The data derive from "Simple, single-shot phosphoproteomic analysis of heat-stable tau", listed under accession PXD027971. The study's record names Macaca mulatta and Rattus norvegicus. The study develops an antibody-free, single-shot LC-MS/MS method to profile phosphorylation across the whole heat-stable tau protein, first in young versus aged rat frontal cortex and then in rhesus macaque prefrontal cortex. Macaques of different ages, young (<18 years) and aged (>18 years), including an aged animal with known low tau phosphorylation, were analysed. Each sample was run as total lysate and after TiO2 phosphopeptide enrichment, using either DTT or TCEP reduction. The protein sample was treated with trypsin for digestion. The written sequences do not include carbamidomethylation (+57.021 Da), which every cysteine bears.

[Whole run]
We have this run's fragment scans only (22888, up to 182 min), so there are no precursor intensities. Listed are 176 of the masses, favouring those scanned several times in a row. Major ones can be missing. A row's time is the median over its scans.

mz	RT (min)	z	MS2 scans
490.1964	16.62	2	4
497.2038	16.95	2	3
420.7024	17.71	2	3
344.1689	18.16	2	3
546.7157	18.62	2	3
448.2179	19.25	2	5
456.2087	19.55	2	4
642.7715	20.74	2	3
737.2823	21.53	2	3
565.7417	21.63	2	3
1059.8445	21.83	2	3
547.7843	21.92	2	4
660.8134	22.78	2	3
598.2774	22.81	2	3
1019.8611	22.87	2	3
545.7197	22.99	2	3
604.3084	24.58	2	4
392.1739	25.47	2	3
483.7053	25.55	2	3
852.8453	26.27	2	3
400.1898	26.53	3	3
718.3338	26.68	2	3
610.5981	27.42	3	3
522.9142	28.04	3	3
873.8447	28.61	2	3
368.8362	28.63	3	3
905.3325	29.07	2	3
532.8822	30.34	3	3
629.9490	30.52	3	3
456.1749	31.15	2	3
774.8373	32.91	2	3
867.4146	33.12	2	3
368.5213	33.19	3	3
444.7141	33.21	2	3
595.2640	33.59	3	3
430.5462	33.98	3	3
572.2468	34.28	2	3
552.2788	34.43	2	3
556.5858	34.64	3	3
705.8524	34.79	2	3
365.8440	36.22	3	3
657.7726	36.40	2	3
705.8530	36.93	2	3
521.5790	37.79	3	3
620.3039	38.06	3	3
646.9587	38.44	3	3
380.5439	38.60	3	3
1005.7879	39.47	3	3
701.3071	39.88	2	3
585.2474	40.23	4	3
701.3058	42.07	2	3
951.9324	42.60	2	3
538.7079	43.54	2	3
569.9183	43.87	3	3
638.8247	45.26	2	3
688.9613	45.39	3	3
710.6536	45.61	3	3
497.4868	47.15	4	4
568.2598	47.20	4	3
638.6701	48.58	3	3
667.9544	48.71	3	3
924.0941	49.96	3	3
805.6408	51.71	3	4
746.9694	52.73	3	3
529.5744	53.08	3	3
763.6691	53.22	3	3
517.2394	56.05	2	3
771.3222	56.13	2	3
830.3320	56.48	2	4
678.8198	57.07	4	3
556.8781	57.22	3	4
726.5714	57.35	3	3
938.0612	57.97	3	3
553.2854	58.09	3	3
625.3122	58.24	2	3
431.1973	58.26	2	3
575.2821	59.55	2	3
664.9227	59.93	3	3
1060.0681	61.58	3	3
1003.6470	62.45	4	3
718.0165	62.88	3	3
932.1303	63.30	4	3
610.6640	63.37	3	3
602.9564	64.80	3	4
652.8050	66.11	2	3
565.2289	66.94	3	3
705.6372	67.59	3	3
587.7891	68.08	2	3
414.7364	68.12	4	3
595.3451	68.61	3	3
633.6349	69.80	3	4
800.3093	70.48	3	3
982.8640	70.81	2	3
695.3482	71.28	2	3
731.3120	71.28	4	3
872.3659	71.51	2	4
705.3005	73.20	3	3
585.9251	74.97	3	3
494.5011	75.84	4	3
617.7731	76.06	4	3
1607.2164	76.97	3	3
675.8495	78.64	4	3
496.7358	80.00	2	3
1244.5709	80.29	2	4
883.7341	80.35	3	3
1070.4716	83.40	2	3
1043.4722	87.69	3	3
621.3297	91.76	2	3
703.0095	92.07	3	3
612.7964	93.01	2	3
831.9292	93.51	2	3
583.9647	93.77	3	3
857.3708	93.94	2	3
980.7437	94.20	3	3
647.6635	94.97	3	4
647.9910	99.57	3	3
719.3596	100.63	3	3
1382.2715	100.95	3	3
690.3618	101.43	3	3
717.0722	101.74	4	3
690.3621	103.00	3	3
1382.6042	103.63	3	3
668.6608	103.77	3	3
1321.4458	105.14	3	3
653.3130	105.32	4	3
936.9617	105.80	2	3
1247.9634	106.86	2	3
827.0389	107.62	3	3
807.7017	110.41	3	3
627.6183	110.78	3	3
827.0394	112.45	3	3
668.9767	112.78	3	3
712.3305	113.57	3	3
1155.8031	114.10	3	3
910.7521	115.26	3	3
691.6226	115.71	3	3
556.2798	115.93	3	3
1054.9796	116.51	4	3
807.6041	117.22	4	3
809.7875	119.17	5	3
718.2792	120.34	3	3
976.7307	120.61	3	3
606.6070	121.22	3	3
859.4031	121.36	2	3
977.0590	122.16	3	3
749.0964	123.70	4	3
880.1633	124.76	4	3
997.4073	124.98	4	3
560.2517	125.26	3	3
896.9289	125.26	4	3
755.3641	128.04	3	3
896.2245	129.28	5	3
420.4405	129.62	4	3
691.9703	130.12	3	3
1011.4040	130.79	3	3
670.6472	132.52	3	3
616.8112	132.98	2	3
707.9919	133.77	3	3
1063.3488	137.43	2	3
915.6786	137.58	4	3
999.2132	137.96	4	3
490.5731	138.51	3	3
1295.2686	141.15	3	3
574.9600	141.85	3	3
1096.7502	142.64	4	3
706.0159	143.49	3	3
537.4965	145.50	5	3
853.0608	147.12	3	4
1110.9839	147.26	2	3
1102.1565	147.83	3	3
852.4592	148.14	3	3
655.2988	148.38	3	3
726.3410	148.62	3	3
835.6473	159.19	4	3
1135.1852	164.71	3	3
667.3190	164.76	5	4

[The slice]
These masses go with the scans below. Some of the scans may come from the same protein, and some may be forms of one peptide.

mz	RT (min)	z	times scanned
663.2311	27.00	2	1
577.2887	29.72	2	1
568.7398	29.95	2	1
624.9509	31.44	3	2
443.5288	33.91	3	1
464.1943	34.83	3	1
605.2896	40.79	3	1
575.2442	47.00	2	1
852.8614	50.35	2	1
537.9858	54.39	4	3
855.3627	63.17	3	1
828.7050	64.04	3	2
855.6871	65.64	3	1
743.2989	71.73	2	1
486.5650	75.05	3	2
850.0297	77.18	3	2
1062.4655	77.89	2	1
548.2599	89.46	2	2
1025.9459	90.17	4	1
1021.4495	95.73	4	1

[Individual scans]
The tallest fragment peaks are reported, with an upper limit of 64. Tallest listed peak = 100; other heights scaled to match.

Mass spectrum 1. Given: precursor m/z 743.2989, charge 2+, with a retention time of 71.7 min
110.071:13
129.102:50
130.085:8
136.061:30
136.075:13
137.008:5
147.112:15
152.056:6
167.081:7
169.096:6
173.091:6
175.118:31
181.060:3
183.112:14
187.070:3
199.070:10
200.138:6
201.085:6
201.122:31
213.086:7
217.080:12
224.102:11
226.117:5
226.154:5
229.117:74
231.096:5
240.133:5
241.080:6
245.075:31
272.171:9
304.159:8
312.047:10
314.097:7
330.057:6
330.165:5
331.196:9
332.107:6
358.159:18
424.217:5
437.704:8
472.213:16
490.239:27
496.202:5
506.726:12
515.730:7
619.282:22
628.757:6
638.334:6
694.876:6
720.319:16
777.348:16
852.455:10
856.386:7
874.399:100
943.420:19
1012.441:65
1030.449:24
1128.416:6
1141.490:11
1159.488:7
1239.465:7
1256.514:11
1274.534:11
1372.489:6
Match: IDESS(ph)PGTEWER
Probability correct: 99%
Peak identities: 175.118 -> y1, 199.070 -> int ES-H2O, 201.122 -> a2, 213.086 -> int TE-H2O, 217.080 -> int ES, 229.117 -> b2, 231.096 -> int TE, 245.075 -> int DE, 304.159 -> y2, 314.097 -> int DES-H2O, 330.165 -> a3, 332.107 -> int DES, 358.159 -> b3, 437.704 -> y7^2, 472.213 -> y8-H3PO4^2, 490.239 -> y3, 515.730 -> y9-H3PO4^2, 619.282 -> y4, 720.319 -> y5, 777.348 -> y6, 856.386 -> y7-H2O, 874.399 -> y7, 943.420 -> y8-H3PO4, 1030.449 -> y9-H3PO4, 1159.488 -> y10-H3PO4, 1239.465 -> y10-H2O, 1274.534 -> y11-H3PO4, 1372.489 -> y11

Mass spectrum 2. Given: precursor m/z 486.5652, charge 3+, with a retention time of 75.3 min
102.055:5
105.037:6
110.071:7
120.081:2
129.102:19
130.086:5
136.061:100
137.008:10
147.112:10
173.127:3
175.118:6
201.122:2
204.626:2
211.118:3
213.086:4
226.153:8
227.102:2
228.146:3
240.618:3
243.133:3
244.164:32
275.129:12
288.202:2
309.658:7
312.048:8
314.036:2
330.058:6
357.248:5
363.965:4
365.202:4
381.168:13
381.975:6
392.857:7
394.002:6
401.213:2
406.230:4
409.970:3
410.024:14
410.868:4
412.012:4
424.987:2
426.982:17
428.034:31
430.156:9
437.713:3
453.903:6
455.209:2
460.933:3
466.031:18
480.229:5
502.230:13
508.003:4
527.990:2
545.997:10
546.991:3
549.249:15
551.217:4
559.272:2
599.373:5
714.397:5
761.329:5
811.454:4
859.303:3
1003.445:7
Match: ARHDS(ph)PDLELPK
Probability correct: 99%
Peak identities: 102.055 -> immonium E, 110.071 -> immonium H, 129.102 -> y1-H2O, 130.086 -> y1-NH3, 147.112 -> y1, 211.118 -> b2-NH3, 226.153 -> y2-H2O, 228.146 -> b2, 240.618 -> b4^2, 244.164 -> y2, 275.129 -> b5-H3PO4^2, 357.248 -> y3, 365.202 -> b3, 381.168 -> b7-H3PO4^2, 406.230 -> y7^2, 430.156 -> b7^2, 437.713 -> b8-H3PO4^2, 453.903 -> prec-H3PO4^3, 455.209 -> int PDLE, 480.229 -> b4, 502.230 -> b9-H3PO4^2, 549.249 -> b5-H3PO4, 551.217 -> b9^2, 599.373 -> y5, 714.397 -> y6, 761.329 -> b7-H3PO4, 811.454 -> y7, 859.303 -> b7, 1003.445 -> b9-H3PO4

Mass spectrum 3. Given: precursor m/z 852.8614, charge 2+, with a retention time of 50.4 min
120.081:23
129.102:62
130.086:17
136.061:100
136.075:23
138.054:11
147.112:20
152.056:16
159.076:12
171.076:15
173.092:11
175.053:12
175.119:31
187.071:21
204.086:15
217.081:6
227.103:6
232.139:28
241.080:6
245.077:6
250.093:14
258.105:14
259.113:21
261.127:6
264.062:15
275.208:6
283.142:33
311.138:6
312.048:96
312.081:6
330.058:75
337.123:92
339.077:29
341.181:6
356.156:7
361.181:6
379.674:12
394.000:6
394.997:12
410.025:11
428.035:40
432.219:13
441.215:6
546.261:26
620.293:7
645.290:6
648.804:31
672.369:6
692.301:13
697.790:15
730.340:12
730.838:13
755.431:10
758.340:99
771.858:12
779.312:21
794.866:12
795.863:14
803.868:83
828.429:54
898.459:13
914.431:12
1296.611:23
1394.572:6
Match: FYGGGGGGGS(ph)PGKNAEGR
Probability correct: 99%
Peak identities: 120.081 -> immonium F, 136.075 -> immonium Y, 175.119 -> y1, 232.139 -> y2, 258.105 -> int AEG, 283.142 -> a2, 311.138 -> b2, 361.181 -> y3, 432.219 -> y4, 546.261 -> y5, 620.293 -> y15-H3PO4^2, 648.804 -> y16-H3PO4^2, 697.790 -> y16^2, 730.340 -> y17-H3PO4^2, 730.838 -> y17-H3PO4^2 iso1, 803.868 -> prec-H3PO4^2, 828.429 -> y8, 1394.572 -> y16

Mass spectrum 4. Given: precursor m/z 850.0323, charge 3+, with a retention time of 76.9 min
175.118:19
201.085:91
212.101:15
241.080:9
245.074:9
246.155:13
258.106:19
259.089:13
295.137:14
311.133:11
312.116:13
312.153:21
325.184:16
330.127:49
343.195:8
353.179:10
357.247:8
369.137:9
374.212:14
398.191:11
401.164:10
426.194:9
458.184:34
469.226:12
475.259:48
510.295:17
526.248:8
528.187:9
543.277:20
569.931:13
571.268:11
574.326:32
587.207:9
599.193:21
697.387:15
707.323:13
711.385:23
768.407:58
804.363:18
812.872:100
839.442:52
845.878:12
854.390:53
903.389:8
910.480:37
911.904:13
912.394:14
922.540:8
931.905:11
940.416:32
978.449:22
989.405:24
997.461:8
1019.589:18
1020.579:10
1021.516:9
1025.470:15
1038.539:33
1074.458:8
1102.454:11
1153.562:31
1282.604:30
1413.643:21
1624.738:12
Match: AEEAGIGDT(ph)PNMEDQAAGHVTQAR
Probability correct: 99%
Peak identities: 175.118 -> y1, 201.085 -> b2, 212.101 -> int PN, 241.080 -> int EE-H2O, 245.074 -> int ED, 246.155 -> y2, 258.106 -> int EAG, 259.089 -> int EE, 312.116 -> b3-H2O, 330.127 -> b3, 374.212 -> y3, 401.164 -> b4, 458.184 -> b5, 475.259 -> y4, 543.277 -> a6, 571.268 -> b6, 574.326 -> y5, 587.207 -> int PNMED, 707.323 -> y13^2, 711.385 -> y6, 768.407 -> y7, 804.363 -> y15-NH3^2, 812.872 -> y15^2, 839.442 -> y8, 854.390 -> y16-H3PO4^2, 910.480 -> y9, 911.904 -> y17-H3PO4^2, 940.416 -> y18-H3PO4^2, 989.405 -> y18^2, 1021.516 -> y10-NH3, 1025.470 -> y20-H3PO4^2, 1038.539 -> y10, 1074.458 -> y20^2, 1153.562 -> y11, 1282.604 -> y12, 1413.643 -> y13, 1624.738 -> y15

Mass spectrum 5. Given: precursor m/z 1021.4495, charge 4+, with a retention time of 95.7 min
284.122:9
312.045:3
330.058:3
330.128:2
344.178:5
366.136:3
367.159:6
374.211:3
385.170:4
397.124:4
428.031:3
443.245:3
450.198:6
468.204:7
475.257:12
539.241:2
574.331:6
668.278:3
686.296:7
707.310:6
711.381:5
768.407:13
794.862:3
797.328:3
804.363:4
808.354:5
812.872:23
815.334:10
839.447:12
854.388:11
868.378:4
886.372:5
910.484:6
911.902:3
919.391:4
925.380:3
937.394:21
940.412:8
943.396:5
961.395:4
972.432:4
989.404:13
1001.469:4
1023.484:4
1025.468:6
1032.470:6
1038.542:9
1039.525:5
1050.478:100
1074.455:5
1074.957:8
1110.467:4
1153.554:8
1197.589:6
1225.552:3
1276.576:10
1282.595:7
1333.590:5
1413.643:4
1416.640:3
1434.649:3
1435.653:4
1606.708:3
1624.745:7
Relative to scan 4, the neutral mass is about 1534.69 Da heavier. Recurring here: scan 4's y10, y11, y12, y13, y15, y15^2, y18^2 and y20^2.
Match: (pyro)-QATAQSHTEIPEGTTAEEAGIGDT(ph)PNMEDQAAGHVTQAR
Probability correct: 99%
Peak identities: 284.122 -> b3, 330.128 -> int AEE, 344.178 -> int TEI, 374.211 -> y3, 385.170 -> int PEGT, 475.257 -> y4, 574.331 -> y5, 707.310 -> b7, 711.381 -> y6, 768.407 -> y7, 794.862 -> b16-H2O^2, 804.363 -> y15-NH3^2, 808.354 -> b8, 812.872 -> y15^2, 839.447 -> y8, 854.388 -> y16-H3PO4^2, 868.378 -> b17^2, 910.484 -> y9, 911.902 -> y17-H3PO4^2, 919.391 -> b9-H2O, 937.394 -> b9, 940.412 -> y18-H3PO4^2, 989.404 -> y18^2, 1025.468 -> y20-H3PO4^2, 1032.470 -> b10-H2O, 1038.542 -> y10, 1050.478 -> b10, 1074.455 -> y20^2, 1074.957 -> y20^2 iso1, 1153.554 -> y11, 1225.552 -> y24-H3PO4^2, 1276.576 -> b12, 1282.595 -> y12, 1333.590 -> b13, 1413.643 -> y13, 1416.640 -> b14-H2O, 1434.649 -> b14, 1435.653 -> b14 iso1, 1606.708 -> b16, 1624.745 -> y15

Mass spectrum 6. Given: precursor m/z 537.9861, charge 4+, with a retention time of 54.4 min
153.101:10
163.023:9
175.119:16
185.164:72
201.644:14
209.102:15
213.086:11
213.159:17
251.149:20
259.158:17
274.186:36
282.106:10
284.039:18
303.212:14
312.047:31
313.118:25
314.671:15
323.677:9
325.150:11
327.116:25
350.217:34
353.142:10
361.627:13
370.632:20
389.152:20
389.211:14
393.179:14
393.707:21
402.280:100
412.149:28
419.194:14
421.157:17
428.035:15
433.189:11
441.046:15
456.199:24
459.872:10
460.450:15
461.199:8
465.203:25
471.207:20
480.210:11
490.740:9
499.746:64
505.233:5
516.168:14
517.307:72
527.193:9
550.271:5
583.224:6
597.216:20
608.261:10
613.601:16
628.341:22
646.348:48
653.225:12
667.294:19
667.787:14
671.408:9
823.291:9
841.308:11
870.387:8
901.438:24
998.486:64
Match: no reliable match

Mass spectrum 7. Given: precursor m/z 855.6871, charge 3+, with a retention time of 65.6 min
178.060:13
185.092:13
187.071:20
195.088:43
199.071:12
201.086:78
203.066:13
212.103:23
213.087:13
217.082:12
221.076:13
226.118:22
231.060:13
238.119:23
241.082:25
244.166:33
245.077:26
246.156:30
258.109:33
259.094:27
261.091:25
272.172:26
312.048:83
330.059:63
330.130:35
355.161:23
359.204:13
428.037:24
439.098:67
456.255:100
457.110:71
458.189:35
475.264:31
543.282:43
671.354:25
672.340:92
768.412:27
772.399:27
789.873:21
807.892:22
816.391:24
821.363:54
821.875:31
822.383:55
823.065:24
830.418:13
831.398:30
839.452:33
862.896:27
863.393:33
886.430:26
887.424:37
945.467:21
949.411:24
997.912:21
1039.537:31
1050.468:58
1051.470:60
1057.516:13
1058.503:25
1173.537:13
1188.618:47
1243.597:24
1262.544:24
Relative to scan 4, the neutral mass is about 16.96 Da heavier. Shared peaks include scan 4's b2, b3, b5, y2, y4, y7 and y8. Moved by the same mass, divided by the ion's charge: that scan's y15^2 to 821.363.
Match: AEEAGIGDT(ph)PNM(ox)EDQ(deam)AAGHVTQAR
Probability correct: 60%
Alternative assignments: AEEAGIGDT(ph)PN(deam)M(ox)EDQAAGHVTQAR (prob. 15%); something else (prob. 25%)
Peak identities, assuming the first: 201.086 -> b2, 246.156 -> y2, 330.130 -> b3, 458.189 -> b5, 475.264 -> y4, 768.412 -> y7, 821.363 -> y15^2, 839.452 -> y8, 862.896 -> y16-H3PO4^2, 863.393 -> y16-H3PO4^2 iso1, 997.912 -> y18^2, 1039.537 -> y10

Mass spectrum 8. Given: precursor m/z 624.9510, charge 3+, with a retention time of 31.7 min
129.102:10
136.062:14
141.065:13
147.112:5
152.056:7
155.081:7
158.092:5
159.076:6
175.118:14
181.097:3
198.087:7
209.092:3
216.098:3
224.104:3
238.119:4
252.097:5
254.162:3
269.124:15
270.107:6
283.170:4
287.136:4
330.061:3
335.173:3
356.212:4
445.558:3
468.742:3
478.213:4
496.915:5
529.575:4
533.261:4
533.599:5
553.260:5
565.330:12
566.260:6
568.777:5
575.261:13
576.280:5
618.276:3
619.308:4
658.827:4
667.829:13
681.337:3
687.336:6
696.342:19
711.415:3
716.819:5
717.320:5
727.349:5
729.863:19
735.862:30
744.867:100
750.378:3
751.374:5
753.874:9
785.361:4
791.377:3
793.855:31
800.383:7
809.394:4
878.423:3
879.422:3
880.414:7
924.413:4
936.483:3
Match: ASQPGPTAESQSS(ph)PHRR
Probability correct: 65%
Alternative assignments: ASQPGPTAES(ph)QSSPHRR (prob. 20%); ASQPGPTAESQS(ph)SPHRR (prob. 15%)
Positional isomers that this scan does not fully resolve.
Peak identities, assuming the first: 141.065 -> b2-H2O, 155.081 -> int PG, 158.092 -> y1-NH3, 159.076 -> b2, 175.118 -> y1, 198.087 -> int SQ-H2O, 216.098 -> int SQ, 269.124 -> b3-H2O, 270.107 -> b3-NH3, 283.170 -> y4^2, 287.136 -> b3, 468.742 -> y8-H3PO4^2, 529.575 -> y14^3, 533.261 -> y9-H3PO4^2, 553.260 -> int PGPTAE, 565.330 -> y4, 568.777 -> y10-H3PO4^2, 619.308 -> y11-H3PO4^2, 667.829 -> y12-H3PO4^2, 696.342 -> y13-H3PO4^2, 716.819 -> y12^2, 717.320 -> y12^2 iso1, 744.867 -> y14-H3PO4^2, 793.855 -> y14^2, 936.483 -> y8-H3PO4

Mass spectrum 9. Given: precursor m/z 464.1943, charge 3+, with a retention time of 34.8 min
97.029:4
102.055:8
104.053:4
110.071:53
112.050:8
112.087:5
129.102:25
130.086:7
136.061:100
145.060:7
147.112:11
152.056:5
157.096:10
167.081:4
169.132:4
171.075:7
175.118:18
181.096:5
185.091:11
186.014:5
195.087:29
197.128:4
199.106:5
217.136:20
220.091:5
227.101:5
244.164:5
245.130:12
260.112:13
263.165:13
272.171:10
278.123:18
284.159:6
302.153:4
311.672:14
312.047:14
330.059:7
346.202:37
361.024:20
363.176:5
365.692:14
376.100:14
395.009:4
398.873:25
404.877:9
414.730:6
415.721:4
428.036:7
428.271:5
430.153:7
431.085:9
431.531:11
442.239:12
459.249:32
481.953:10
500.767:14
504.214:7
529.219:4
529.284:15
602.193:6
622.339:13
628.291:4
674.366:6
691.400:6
Match: HGT(ph)PEPS(ph)PPRR
Probability correct: 80%
Alternative assignments: something else (prob. 20%)
Peak identities: 102.055 -> immonium E, 110.071 -> immonium H, 112.087 -> immonium R-NH3, 175.118 -> y1, 195.087 -> b2, 263.165 -> y4^2, 278.123 -> b3-H3PO4, 346.202 -> y6-H3PO4^2, 376.100 -> b3, 428.271 -> y3, 431.531 -> prec-H3PO4^3, 459.249 -> y8-H3PO4^2, 504.214 -> b5-H3PO4, 602.193 -> b5, 691.400 -> y6-H3PO4

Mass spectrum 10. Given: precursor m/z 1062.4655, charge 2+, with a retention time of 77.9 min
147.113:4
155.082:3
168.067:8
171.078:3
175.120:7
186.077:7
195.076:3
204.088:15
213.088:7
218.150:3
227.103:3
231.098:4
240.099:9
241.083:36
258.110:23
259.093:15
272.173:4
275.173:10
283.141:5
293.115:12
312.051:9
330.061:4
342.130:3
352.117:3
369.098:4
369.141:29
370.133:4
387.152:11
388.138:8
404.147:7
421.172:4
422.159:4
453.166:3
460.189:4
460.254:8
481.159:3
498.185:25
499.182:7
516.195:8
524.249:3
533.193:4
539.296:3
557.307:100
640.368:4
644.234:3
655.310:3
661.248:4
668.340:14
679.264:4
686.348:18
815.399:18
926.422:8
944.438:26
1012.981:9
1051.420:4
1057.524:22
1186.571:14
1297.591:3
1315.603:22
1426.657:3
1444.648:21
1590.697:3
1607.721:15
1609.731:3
Match: EEQEYEEELEEEPGQGAK via the M+1 peak
Probability correct: 90%
Peak identities: 147.113 -> y1, 155.082 -> int PG, 218.150 -> y2, 227.103 -> int EP, 231.098 -> a2, 240.099 -> int EQ-H2O, 241.083 -> b2-H2O, 258.110 -> int EQ, 259.093 -> b2, 275.173 -> y3, 283.141 -> int PGQ, 293.115 -> int EY, 369.141 -> b3-H2O, 387.152 -> b3, 388.138 -> int EEE, 404.147 -> int EYE-H2O, 421.172 -> int QEY, 422.159 -> int EYE, 460.254 -> y5, 498.185 -> b4-H2O, 516.195 -> b4, 557.307 -> y6, 661.248 -> b5-H2O, 668.340 -> y7-H2O, 679.264 -> b5, 686.348 -> y7, 815.399 -> y8, 926.422 -> y9-H2O, 944.438 -> y9, 1057.524 -> y10, 1186.571 -> y11, 1297.591 -> y12-H2O, 1315.603 -> y12, 1426.657 -> y13-H2O, 1444.648 -> y13, 1590.697 -> y14-NH3, 1607.721 -> y14

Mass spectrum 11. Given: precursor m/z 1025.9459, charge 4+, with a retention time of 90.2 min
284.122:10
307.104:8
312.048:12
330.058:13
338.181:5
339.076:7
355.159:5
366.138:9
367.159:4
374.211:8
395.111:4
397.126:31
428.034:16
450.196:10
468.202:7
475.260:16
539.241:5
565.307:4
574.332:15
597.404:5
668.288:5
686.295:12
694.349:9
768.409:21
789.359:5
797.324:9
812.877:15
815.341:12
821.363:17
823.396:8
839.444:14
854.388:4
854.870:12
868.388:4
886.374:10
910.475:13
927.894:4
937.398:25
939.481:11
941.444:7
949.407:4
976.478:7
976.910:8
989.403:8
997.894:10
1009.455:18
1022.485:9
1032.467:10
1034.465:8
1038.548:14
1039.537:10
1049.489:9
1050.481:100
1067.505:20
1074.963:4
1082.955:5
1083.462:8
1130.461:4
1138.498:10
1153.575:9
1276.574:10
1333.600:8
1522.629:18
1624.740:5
Match: QATAQSHTEIPEGTTAEEAGIGDT(ph)PNMEDQAAGHVTQAR via the M+1 peak
Probability correct: 75%
Alternative assignments: QATAQSHTEIPEGT(ph)TAEEAGIGDTPNMEDQAAGHVTQAR via the M+1 peak (prob. 5%); QATAQSHTEIPEGTT(ph)AEEAGIGDTPNMEDQAAGHVTQAR via the M+1 peak (prob. 5%)
Positional isomers that this scan does not fully resolve.
Peak identities, assuming the first: 284.122 -> b3-NH3, 338.181 -> int HVT, 355.159 -> b4-NH3, 374.211 -> y3, 475.260 -> y4, 574.332 -> y5, 768.409 -> y7, 812.877 -> y15^2, 839.444 -> y8, 854.388 -> y16-H3PO4^2, 868.388 -> b17-NH3^2, 910.475 -> y9, 937.398 -> b9-NH3, 989.403 -> y18^2, 1038.548 -> y10, 1049.489 -> b10-H2O, 1050.481 -> b10-NH3, 1067.505 -> b10, 1153.575 -> y11, 1276.574 -> b12-NH3, 1333.600 -> b13-NH3, 1522.629 -> b29-H2O^2, 1624.740 -> y15

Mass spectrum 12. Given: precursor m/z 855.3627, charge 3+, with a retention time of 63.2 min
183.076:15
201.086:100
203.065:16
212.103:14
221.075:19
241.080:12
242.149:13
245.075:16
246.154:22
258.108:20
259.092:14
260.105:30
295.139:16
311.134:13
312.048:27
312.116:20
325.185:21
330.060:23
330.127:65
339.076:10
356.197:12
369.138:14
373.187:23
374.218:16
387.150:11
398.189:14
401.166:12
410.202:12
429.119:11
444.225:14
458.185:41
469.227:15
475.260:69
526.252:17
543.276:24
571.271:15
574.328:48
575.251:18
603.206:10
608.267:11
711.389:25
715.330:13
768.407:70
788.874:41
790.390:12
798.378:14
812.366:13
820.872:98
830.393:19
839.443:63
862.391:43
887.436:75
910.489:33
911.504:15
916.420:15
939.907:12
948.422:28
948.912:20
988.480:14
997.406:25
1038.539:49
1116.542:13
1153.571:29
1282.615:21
Relative to scan 4, the neutral mass is about 15.99 Da heavier. Recurring here: that scan's y5, y6, y7, y8, y9, y10, y11 and y12. Moved by the same mass, divided by the ion's charge: that scan's y13^2 to 715.330, y15^2 to 820.872, y18^2 to 997.406.
Match: AEEAGIGDT(ph)PNM(ox)EDQAAGHVTQAR
Probability correct: 99%
Peak identities: 183.076 -> b2-H2O, 201.086 -> b2, 212.103 -> int PN, 241.080 -> int EE-H2O, 242.149 -> int AGI, 245.075 -> int ED, 246.154 -> y2, 258.108 -> int EAG, 259.092 -> int EE, 312.116 -> b3-H2O, 330.127 -> b3, 356.197 -> y6^2, 374.218 -> y3, 387.150 -> int EEAG, 401.166 -> b4, 458.185 -> b5, 475.260 -> y4, 543.276 -> a6, 571.271 -> b6, 574.328 -> y5, 603.206 -> int PNM(ox)ED, 711.389 -> y6, 715.330 -> y13^2, 768.407 -> y7, 788.874 -> y15-CH4SO^2, 812.366 -> y15-NH3^2, 820.872 -> y15^2, 839.443 -> y8, 862.391 -> y16-H3PO4^2, 910.489 -> y9, 948.422 -> y18-H3PO4^2, 997.406 -> y18^2, 1038.539 -> y10, 1153.571 -> y11, 1282.615 -> y12

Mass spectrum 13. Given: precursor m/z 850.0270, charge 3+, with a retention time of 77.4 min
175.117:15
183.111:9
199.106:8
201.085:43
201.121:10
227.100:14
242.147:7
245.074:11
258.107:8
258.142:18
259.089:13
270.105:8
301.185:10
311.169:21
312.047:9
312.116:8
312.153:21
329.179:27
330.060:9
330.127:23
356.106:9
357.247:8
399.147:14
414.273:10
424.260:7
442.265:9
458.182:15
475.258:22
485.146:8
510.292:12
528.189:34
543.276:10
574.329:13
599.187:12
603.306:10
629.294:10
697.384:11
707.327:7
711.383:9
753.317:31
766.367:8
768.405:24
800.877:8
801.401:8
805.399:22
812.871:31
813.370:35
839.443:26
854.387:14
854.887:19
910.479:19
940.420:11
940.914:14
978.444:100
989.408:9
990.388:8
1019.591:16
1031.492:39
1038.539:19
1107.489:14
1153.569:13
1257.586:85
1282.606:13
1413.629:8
Same precursor as scan 4. Shared peaks include that scan's y9, y10, y11, y12, y13, y13^2, y15^2 and y18^2.
Match: AEEAGIGDT(ph)PNMEDQAAGHVTQAR
Probability correct: 99%
Peak identities: 175.117 -> y1, 201.085 -> b2, 242.147 -> int AGI, 258.107 -> int EAG, 311.169 -> int VTQ-H2O, 312.116 -> b3-H2O, 329.179 -> int VTQ, 330.127 -> b3, 458.182 -> b5, 475.258 -> y4, 574.329 -> y5, 707.327 -> y13^2, 711.383 -> y6, 768.405 -> y7, 812.871 -> y15^2, 813.370 -> y15^2 iso1, 839.443 -> y8, 854.387 -> y16-H3PO4^2, 854.887 -> y16-H3PO4^2 iso1, 910.479 -> y9, 940.420 -> y18-H3PO4^2, 940.914 -> y18-H3PO4^2 iso1, 989.408 -> y18^2, 1038.539 -> y10, 1153.569 -> y11, 1282.606 -> y12, 1413.629 -> y13

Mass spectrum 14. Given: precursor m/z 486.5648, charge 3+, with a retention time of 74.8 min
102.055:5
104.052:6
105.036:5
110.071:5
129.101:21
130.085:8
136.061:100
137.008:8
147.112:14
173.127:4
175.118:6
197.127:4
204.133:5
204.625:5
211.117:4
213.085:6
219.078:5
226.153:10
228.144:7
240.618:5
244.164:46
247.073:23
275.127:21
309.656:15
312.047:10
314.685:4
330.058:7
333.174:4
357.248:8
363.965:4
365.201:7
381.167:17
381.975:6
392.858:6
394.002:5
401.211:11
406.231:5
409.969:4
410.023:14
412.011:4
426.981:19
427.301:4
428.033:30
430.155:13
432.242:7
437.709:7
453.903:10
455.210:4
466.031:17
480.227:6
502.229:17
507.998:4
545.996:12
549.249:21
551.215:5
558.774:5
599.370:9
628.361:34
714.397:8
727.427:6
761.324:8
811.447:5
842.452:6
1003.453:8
The same precursor as scan 2. Recurring here: scan 2's b9^2, y1, y2, y3, y5, y6, y7 and y7^2.
Match: ARHDS(ph)PDLELPK
Probability correct: 99%
Peak identities: 102.055 -> immonium E, 110.071 -> immonium H, 129.101 -> y1-H2O, 130.085 -> y1-NH3, 147.112 -> y1, 211.117 -> b2-NH3, 226.153 -> y2-H2O, 228.144 -> b2, 240.618 -> b4^2, 244.164 -> y2, 275.127 -> b5-H3PO4^2, 357.248 -> y3, 365.201 -> b3, 381.167 -> b7-H3PO4^2, 406.231 -> y7^2, 430.155 -> b7^2, 437.709 -> b8-H3PO4^2, 453.903 -> prec-H3PO4^3, 455.210 -> int PDLE, 480.227 -> b4, 502.229 -> b9-H3PO4^2, 549.249 -> b5-H3PO4, 551.215 -> b9^2, 558.774 -> b10-H3PO4^2, 599.370 -> y5, 714.397 -> y6, 761.324 -> b7-H3PO4, 811.447 -> y7, 1003.453 -> b9-H3PO4

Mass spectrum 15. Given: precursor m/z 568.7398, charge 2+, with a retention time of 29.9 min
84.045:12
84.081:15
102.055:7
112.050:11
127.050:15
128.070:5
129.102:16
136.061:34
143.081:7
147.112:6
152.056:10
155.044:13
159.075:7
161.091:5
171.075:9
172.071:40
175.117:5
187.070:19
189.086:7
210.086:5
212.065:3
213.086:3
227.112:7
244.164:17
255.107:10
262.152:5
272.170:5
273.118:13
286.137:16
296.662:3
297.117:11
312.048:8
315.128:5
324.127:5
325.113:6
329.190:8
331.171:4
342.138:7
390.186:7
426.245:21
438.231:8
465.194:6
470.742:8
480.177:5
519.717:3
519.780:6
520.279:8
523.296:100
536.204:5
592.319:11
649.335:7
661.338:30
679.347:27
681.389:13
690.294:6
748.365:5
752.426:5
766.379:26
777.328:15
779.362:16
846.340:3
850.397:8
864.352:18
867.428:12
Match: GNTSSS(ph)PPGPR
Probability correct: 99%
Peak identities: 155.044 -> b2-NH3, 161.091 -> int TS-CO, 171.075 -> int TS-H2O, 172.071 -> b2, 175.117 -> y1, 189.086 -> int TS, 255.107 -> b3-H2O, 262.152 -> y5^2, 272.170 -> y2, 273.118 -> b3, 296.662 -> y6-H3PO4^2, 329.190 -> y3, 342.138 -> b4-H2O, 426.245 -> y4, 523.296 -> y5, 592.319 -> y6-H3PO4, 679.347 -> y7-H3PO4, 690.294 -> y6, 766.379 -> y8-H3PO4, 777.328 -> y7, 846.340 -> y8-H2O, 864.352 -> y8, 867.428 -> y9-H3PO4

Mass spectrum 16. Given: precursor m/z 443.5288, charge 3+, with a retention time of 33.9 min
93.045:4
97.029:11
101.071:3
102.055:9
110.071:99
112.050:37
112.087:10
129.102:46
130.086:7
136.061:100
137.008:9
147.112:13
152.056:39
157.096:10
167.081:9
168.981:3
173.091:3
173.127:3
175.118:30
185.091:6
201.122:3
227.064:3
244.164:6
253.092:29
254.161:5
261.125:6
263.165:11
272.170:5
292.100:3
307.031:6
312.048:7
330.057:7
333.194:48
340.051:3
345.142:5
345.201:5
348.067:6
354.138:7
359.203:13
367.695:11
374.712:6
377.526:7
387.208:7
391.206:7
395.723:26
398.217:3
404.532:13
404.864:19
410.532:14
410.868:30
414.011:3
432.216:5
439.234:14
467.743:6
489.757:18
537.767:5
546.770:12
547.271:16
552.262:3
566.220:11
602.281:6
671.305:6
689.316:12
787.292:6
Match: HDTPDAS(ph)PPRR
Probability correct: 75%
Alternative assignments: something else (prob. 25%)
Peak identities: 110.071 -> immonium H, 112.087 -> immonium R-NH3, 175.118 -> y1, 253.092 -> b2, 263.165 -> y4^2, 333.194 -> y6-H3PO4^2, 354.138 -> b3, 410.868 -> prec-H3PO4^3, 439.234 -> y8-H3PO4^2, 489.757 -> y9-H3PO4^2, 547.271 -> y10-H3PO4^2, 566.220 -> b5

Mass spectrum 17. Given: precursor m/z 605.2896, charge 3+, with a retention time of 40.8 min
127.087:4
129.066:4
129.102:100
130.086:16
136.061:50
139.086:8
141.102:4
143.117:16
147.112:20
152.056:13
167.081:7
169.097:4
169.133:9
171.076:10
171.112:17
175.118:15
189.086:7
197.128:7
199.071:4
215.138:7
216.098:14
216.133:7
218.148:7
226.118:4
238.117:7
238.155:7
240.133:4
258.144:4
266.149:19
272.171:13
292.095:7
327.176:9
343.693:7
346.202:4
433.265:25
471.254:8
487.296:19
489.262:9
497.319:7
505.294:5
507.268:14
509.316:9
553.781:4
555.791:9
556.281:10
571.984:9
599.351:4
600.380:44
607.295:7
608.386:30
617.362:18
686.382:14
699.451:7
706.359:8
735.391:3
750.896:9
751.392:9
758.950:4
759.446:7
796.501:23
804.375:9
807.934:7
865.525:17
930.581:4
Match: TNTM(ox)NGSKS(ph)PVISRPK via the M+1 peak
Probability correct: 80%
Alternative assignments: something else (prob. 20%)
Peak identities: 129.102 -> y1-H2O, 130.086 -> y1-NH3, 147.112 -> y1, 199.071 -> b2-NH3, 216.098 -> b2, 433.265 -> y8-H3PO4^2, 487.296 -> y4, 600.380 -> y5, 699.451 -> y6, 796.501 -> y7, 865.525 -> y8-H3PO4

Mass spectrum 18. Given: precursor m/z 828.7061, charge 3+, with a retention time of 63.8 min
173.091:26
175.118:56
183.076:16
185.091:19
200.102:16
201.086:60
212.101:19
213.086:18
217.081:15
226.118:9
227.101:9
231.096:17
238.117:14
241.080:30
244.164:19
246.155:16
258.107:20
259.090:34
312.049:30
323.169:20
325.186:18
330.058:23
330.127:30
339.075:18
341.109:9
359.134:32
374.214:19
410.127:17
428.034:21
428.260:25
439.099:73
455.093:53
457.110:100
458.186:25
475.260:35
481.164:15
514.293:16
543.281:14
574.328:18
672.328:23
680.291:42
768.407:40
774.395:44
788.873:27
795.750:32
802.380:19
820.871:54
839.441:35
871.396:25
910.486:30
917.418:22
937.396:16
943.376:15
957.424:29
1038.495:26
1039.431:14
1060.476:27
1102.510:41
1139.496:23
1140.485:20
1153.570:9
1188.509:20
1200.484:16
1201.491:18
Relative to scan 12, this peptide measures about 79.97 Da lighter. Recurring here: scan 12's y3, y4, y5, y7, y8, y9, y11 and y15^2. Moved by the same mass, divided by the ion's charge: scan 12's y18^2 to 957.424.
Match: AEEAGIGDTPNM(ox)EDQAAGHVTQAR
Probability correct: 99%
Peak identities: 173.091 -> a2, 175.118 -> y1, 183.076 -> b2-H2O, 200.102 -> int AAG, 201.086 -> b2, 246.155 -> y2, 258.107 -> int EAG, 330.127 -> b3, 374.214 -> y3, 458.186 -> b5, 475.260 -> y4, 574.328 -> y5, 768.407 -> y7, 788.873 -> y15-CH4SO^2, 820.871 -> y15^2, 839.441 -> y8, 871.396 -> y16^2, 910.486 -> y9, 957.424 -> y18^2, 1153.570 -> y11

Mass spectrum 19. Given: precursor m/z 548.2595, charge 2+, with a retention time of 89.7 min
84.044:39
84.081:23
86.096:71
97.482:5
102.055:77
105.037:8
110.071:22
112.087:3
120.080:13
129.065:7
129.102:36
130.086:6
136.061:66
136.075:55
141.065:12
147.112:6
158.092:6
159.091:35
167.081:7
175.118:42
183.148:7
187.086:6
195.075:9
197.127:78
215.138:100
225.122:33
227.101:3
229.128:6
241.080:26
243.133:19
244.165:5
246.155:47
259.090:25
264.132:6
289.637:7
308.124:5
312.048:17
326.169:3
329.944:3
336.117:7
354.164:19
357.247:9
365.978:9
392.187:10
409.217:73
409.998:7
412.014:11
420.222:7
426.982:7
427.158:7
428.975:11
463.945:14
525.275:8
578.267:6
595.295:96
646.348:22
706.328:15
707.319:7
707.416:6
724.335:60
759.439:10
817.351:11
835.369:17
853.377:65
Match: ELEEWYAR
Probability correct: 99%
Peak identities: 84.044 -> immonium E-H2O, 86.096 -> immonium L/I, 102.055 -> a1, 112.087 -> immonium R-NH3, 136.075 -> immonium Y, 158.092 -> y1-NH3, 159.091 -> immonium W, 175.118 -> y1, 215.138 -> a2, 225.122 -> b2-H2O, 229.128 -> y2-NH3, 241.080 -> int EE-H2O, 243.133 -> b2, 246.155 -> y2, 259.090 -> int EE, 289.637 -> y4-NH3^2, 354.164 -> b3-H2O, 392.187 -> y3-NH3, 409.217 -> y3, 578.267 -> y4-NH3, 595.295 -> y4, 706.328 -> y5-H2O, 724.335 -> y5, 835.369 -> y6-H2O, 853.377 -> y6

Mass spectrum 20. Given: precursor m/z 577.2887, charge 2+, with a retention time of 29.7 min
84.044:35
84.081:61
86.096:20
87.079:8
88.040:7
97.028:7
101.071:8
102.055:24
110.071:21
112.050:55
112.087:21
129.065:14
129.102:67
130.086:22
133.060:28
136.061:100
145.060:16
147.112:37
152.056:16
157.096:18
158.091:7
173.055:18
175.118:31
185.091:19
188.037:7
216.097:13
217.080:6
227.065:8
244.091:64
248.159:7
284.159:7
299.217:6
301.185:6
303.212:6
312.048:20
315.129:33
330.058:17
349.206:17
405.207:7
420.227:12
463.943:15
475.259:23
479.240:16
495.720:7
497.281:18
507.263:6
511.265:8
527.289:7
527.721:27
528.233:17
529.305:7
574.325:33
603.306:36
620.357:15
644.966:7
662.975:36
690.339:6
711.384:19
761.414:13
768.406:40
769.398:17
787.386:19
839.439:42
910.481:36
Compared with scan 18, the neutral mass is about 1330.53 Da lighter. Shared peaks include that scan's y1, y4, y5, y7, y8 and y9.
Match: DQAAGHVTQAR
Probability correct: 99%
Peak identities: 84.044 -> immonium Q-NH3, 88.040 -> a1, 101.071 -> immonium Q, 110.071 -> immonium H, 112.087 -> immonium R-NH3, 158.091 -> y1-NH3, 175.118 -> y1, 216.097 -> a2, 227.065 -> b2-NH3, 244.091 -> b2, 315.129 -> b3, 420.227 -> y8^2, 475.259 -> y4, 511.265 -> y10-NH3^2, 574.325 -> y5, 711.384 -> y6, 768.406 -> y7, 839.439 -> y8, 910.481 -> y9

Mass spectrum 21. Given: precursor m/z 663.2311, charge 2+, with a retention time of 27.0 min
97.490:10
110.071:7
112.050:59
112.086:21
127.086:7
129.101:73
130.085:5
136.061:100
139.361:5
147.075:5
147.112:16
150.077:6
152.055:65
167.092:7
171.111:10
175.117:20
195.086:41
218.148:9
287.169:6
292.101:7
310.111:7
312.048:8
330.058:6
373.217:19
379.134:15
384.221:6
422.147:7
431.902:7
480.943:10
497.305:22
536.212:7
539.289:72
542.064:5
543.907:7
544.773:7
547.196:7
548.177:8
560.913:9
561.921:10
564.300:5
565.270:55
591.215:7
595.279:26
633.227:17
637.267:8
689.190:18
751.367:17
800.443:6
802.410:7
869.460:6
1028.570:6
Match: GHDS(ph)PDPS(ph)PTR
Probability correct: 85%
Alternative assignments: something else (prob. 15%)
Peak identities: 110.071 -> immonium H, 112.086 -> immonium R-NH3, 167.092 -> a2, 175.117 -> y1, 195.086 -> b2, 292.101 -> b3-H2O, 310.111 -> b3, 373.217 -> y3, 379.134 -> b4-H3PO4, 539.289 -> y5-H3PO4, 591.215 -> b6-H3PO4, 637.267 -> y5, 689.190 -> b6, 751.367 -> y7-H3PO4

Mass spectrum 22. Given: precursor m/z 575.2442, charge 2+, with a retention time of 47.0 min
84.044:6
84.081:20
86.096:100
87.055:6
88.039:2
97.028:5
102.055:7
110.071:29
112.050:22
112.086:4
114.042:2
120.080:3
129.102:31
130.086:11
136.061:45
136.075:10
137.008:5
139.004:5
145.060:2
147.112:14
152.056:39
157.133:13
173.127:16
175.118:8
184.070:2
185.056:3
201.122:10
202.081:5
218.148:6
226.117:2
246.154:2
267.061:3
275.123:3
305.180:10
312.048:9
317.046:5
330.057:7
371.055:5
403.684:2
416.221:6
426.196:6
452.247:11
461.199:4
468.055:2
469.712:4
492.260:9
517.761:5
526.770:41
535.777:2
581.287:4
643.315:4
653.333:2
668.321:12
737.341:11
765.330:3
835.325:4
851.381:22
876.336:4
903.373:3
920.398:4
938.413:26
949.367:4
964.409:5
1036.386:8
Match: ISNS(ph)SEFSAK
Probability correct: 98%
Peak identities: 84.044 -> immonium E-H2O, 84.081 -> immonium K-NH3, 86.096 -> immonium L/I, 87.055 -> immonium N, 102.055 -> immonium E, 120.080 -> immonium F, 129.102 -> y1-H2O, 130.086 -> y1-NH3, 147.112 -> y1, 173.127 -> a2, 184.070 -> int SN-H2O, 201.122 -> b2, 202.081 -> int SN, 218.148 -> y2, 305.180 -> y3, 426.196 -> y8-H3PO4^2, 452.247 -> y4, 469.712 -> y9-H3PO4^2, 581.287 -> y5, 668.321 -> y6, 737.341 -> y7-H3PO4, 835.325 -> y7, 851.381 -> y8-H3PO4, 938.413 -> y9-H3PO4, 949.367 -> y8, 1036.386 -> y9

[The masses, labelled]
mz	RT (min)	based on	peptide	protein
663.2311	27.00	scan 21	GHDS(ph)PDPS(ph)PTR	Bud13
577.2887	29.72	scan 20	DQAAGHVTQAR	Mapt (or a close relative)
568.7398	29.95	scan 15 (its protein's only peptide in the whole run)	GNTSSS(ph)PPGPR	Calcoco1 (rests on one peptide)
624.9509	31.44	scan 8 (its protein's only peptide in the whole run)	ASQPGPTAESQSS(ph)PHRR (site uncertain)	Epb41l2 (rests on one peptide)
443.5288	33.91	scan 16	HDTPDAS(ph)PPRR (uncertain)	Bud13, if the peptide is right
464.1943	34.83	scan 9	HGT(ph)PEPS(ph)PPRR (uncertain)	Bud13, if the peptide is right
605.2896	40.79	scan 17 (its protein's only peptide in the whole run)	TNTM(ox)NGSKS(ph)PVISRPK via the M+1 peak (uncertain)	ENAH, if the peptide is right (rests on one peptide)
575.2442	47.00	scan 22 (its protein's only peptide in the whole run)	ISNS(ph)SEFSAK	PSD3 (rests on one peptide)
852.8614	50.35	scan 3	FYGGGGGGGS(ph)PGKNAEGR	Begain
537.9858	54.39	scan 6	unassigned	-
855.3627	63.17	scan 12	AEEAGIGDT(ph)PNM(ox)EDQAAGHVTQAR	Mapt (or a close relative)
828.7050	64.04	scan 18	AEEAGIGDTPNM(ox)EDQAAGHVTQAR	Mapt (or a close relative)
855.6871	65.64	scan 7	AEEAGIGDT(ph)PNM(ox)EDQ(deam)AAGHVTQAR (uncertain)	Mapt (or a close relative), if the peptide is right
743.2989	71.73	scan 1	IDESS(ph)PGTEWER	Clta
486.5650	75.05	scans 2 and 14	ARHDS(ph)PDLELPK	Bud13
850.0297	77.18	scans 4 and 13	AEEAGIGDT(ph)PNMEDQAAGHVTQAR	Mapt (or a close relative)
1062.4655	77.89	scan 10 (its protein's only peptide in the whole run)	EEQEYEEELEEEPGQGAK via the M+1 peak	Epb41l2 (rests on one peptide)
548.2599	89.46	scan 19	ELEEWYAR	Clta
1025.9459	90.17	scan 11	QATAQSHTEIPEGTTAEEAGIGDT(ph)PNMEDQAAGHVTQAR via the M+1 peak (site uncertain)	Mapt
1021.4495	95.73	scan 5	(pyro)-QATAQSHTEIPEGTTAEEAGIGDT(ph)PNMEDQAAGHVTQAR	Mapt

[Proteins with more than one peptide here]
- Scans 1 and 19: 2 peptides of Clathrin light chain A (Clta, P08081, Rattus norvegicus). These scans cover residues 142-149 and 202-213 of its 248 residues.
- Scans 2, 14 and 21: 2 peptides of BUD13 homolog (Bud13, Q4QQU1, Rattus norvegicus). These scans cover residues 179-189 and 292-303 of its 636 residues. Scans 9 and 16 may belong here too.
- Scans 4, 5, 11, 12, 13, 18 and 20: 3 peptides of Isoform Tau-D of Microtubule-associated protein tau (Mapt, P19332-4, Rattus norvegicus). These scans cover residues 77-115 of its 498 residues. 2 of the peptides could also come from a close relative. Scan 7 may belong here too.
- Scans 8 and 10: 2 peptides of Erythrocyte membrane protein band 4.1-like 2 (Epb41l2, A0A0G2K162, Rattus norvegicus). These scans cover residues 46-62 and 812-829 of its 1048 residues.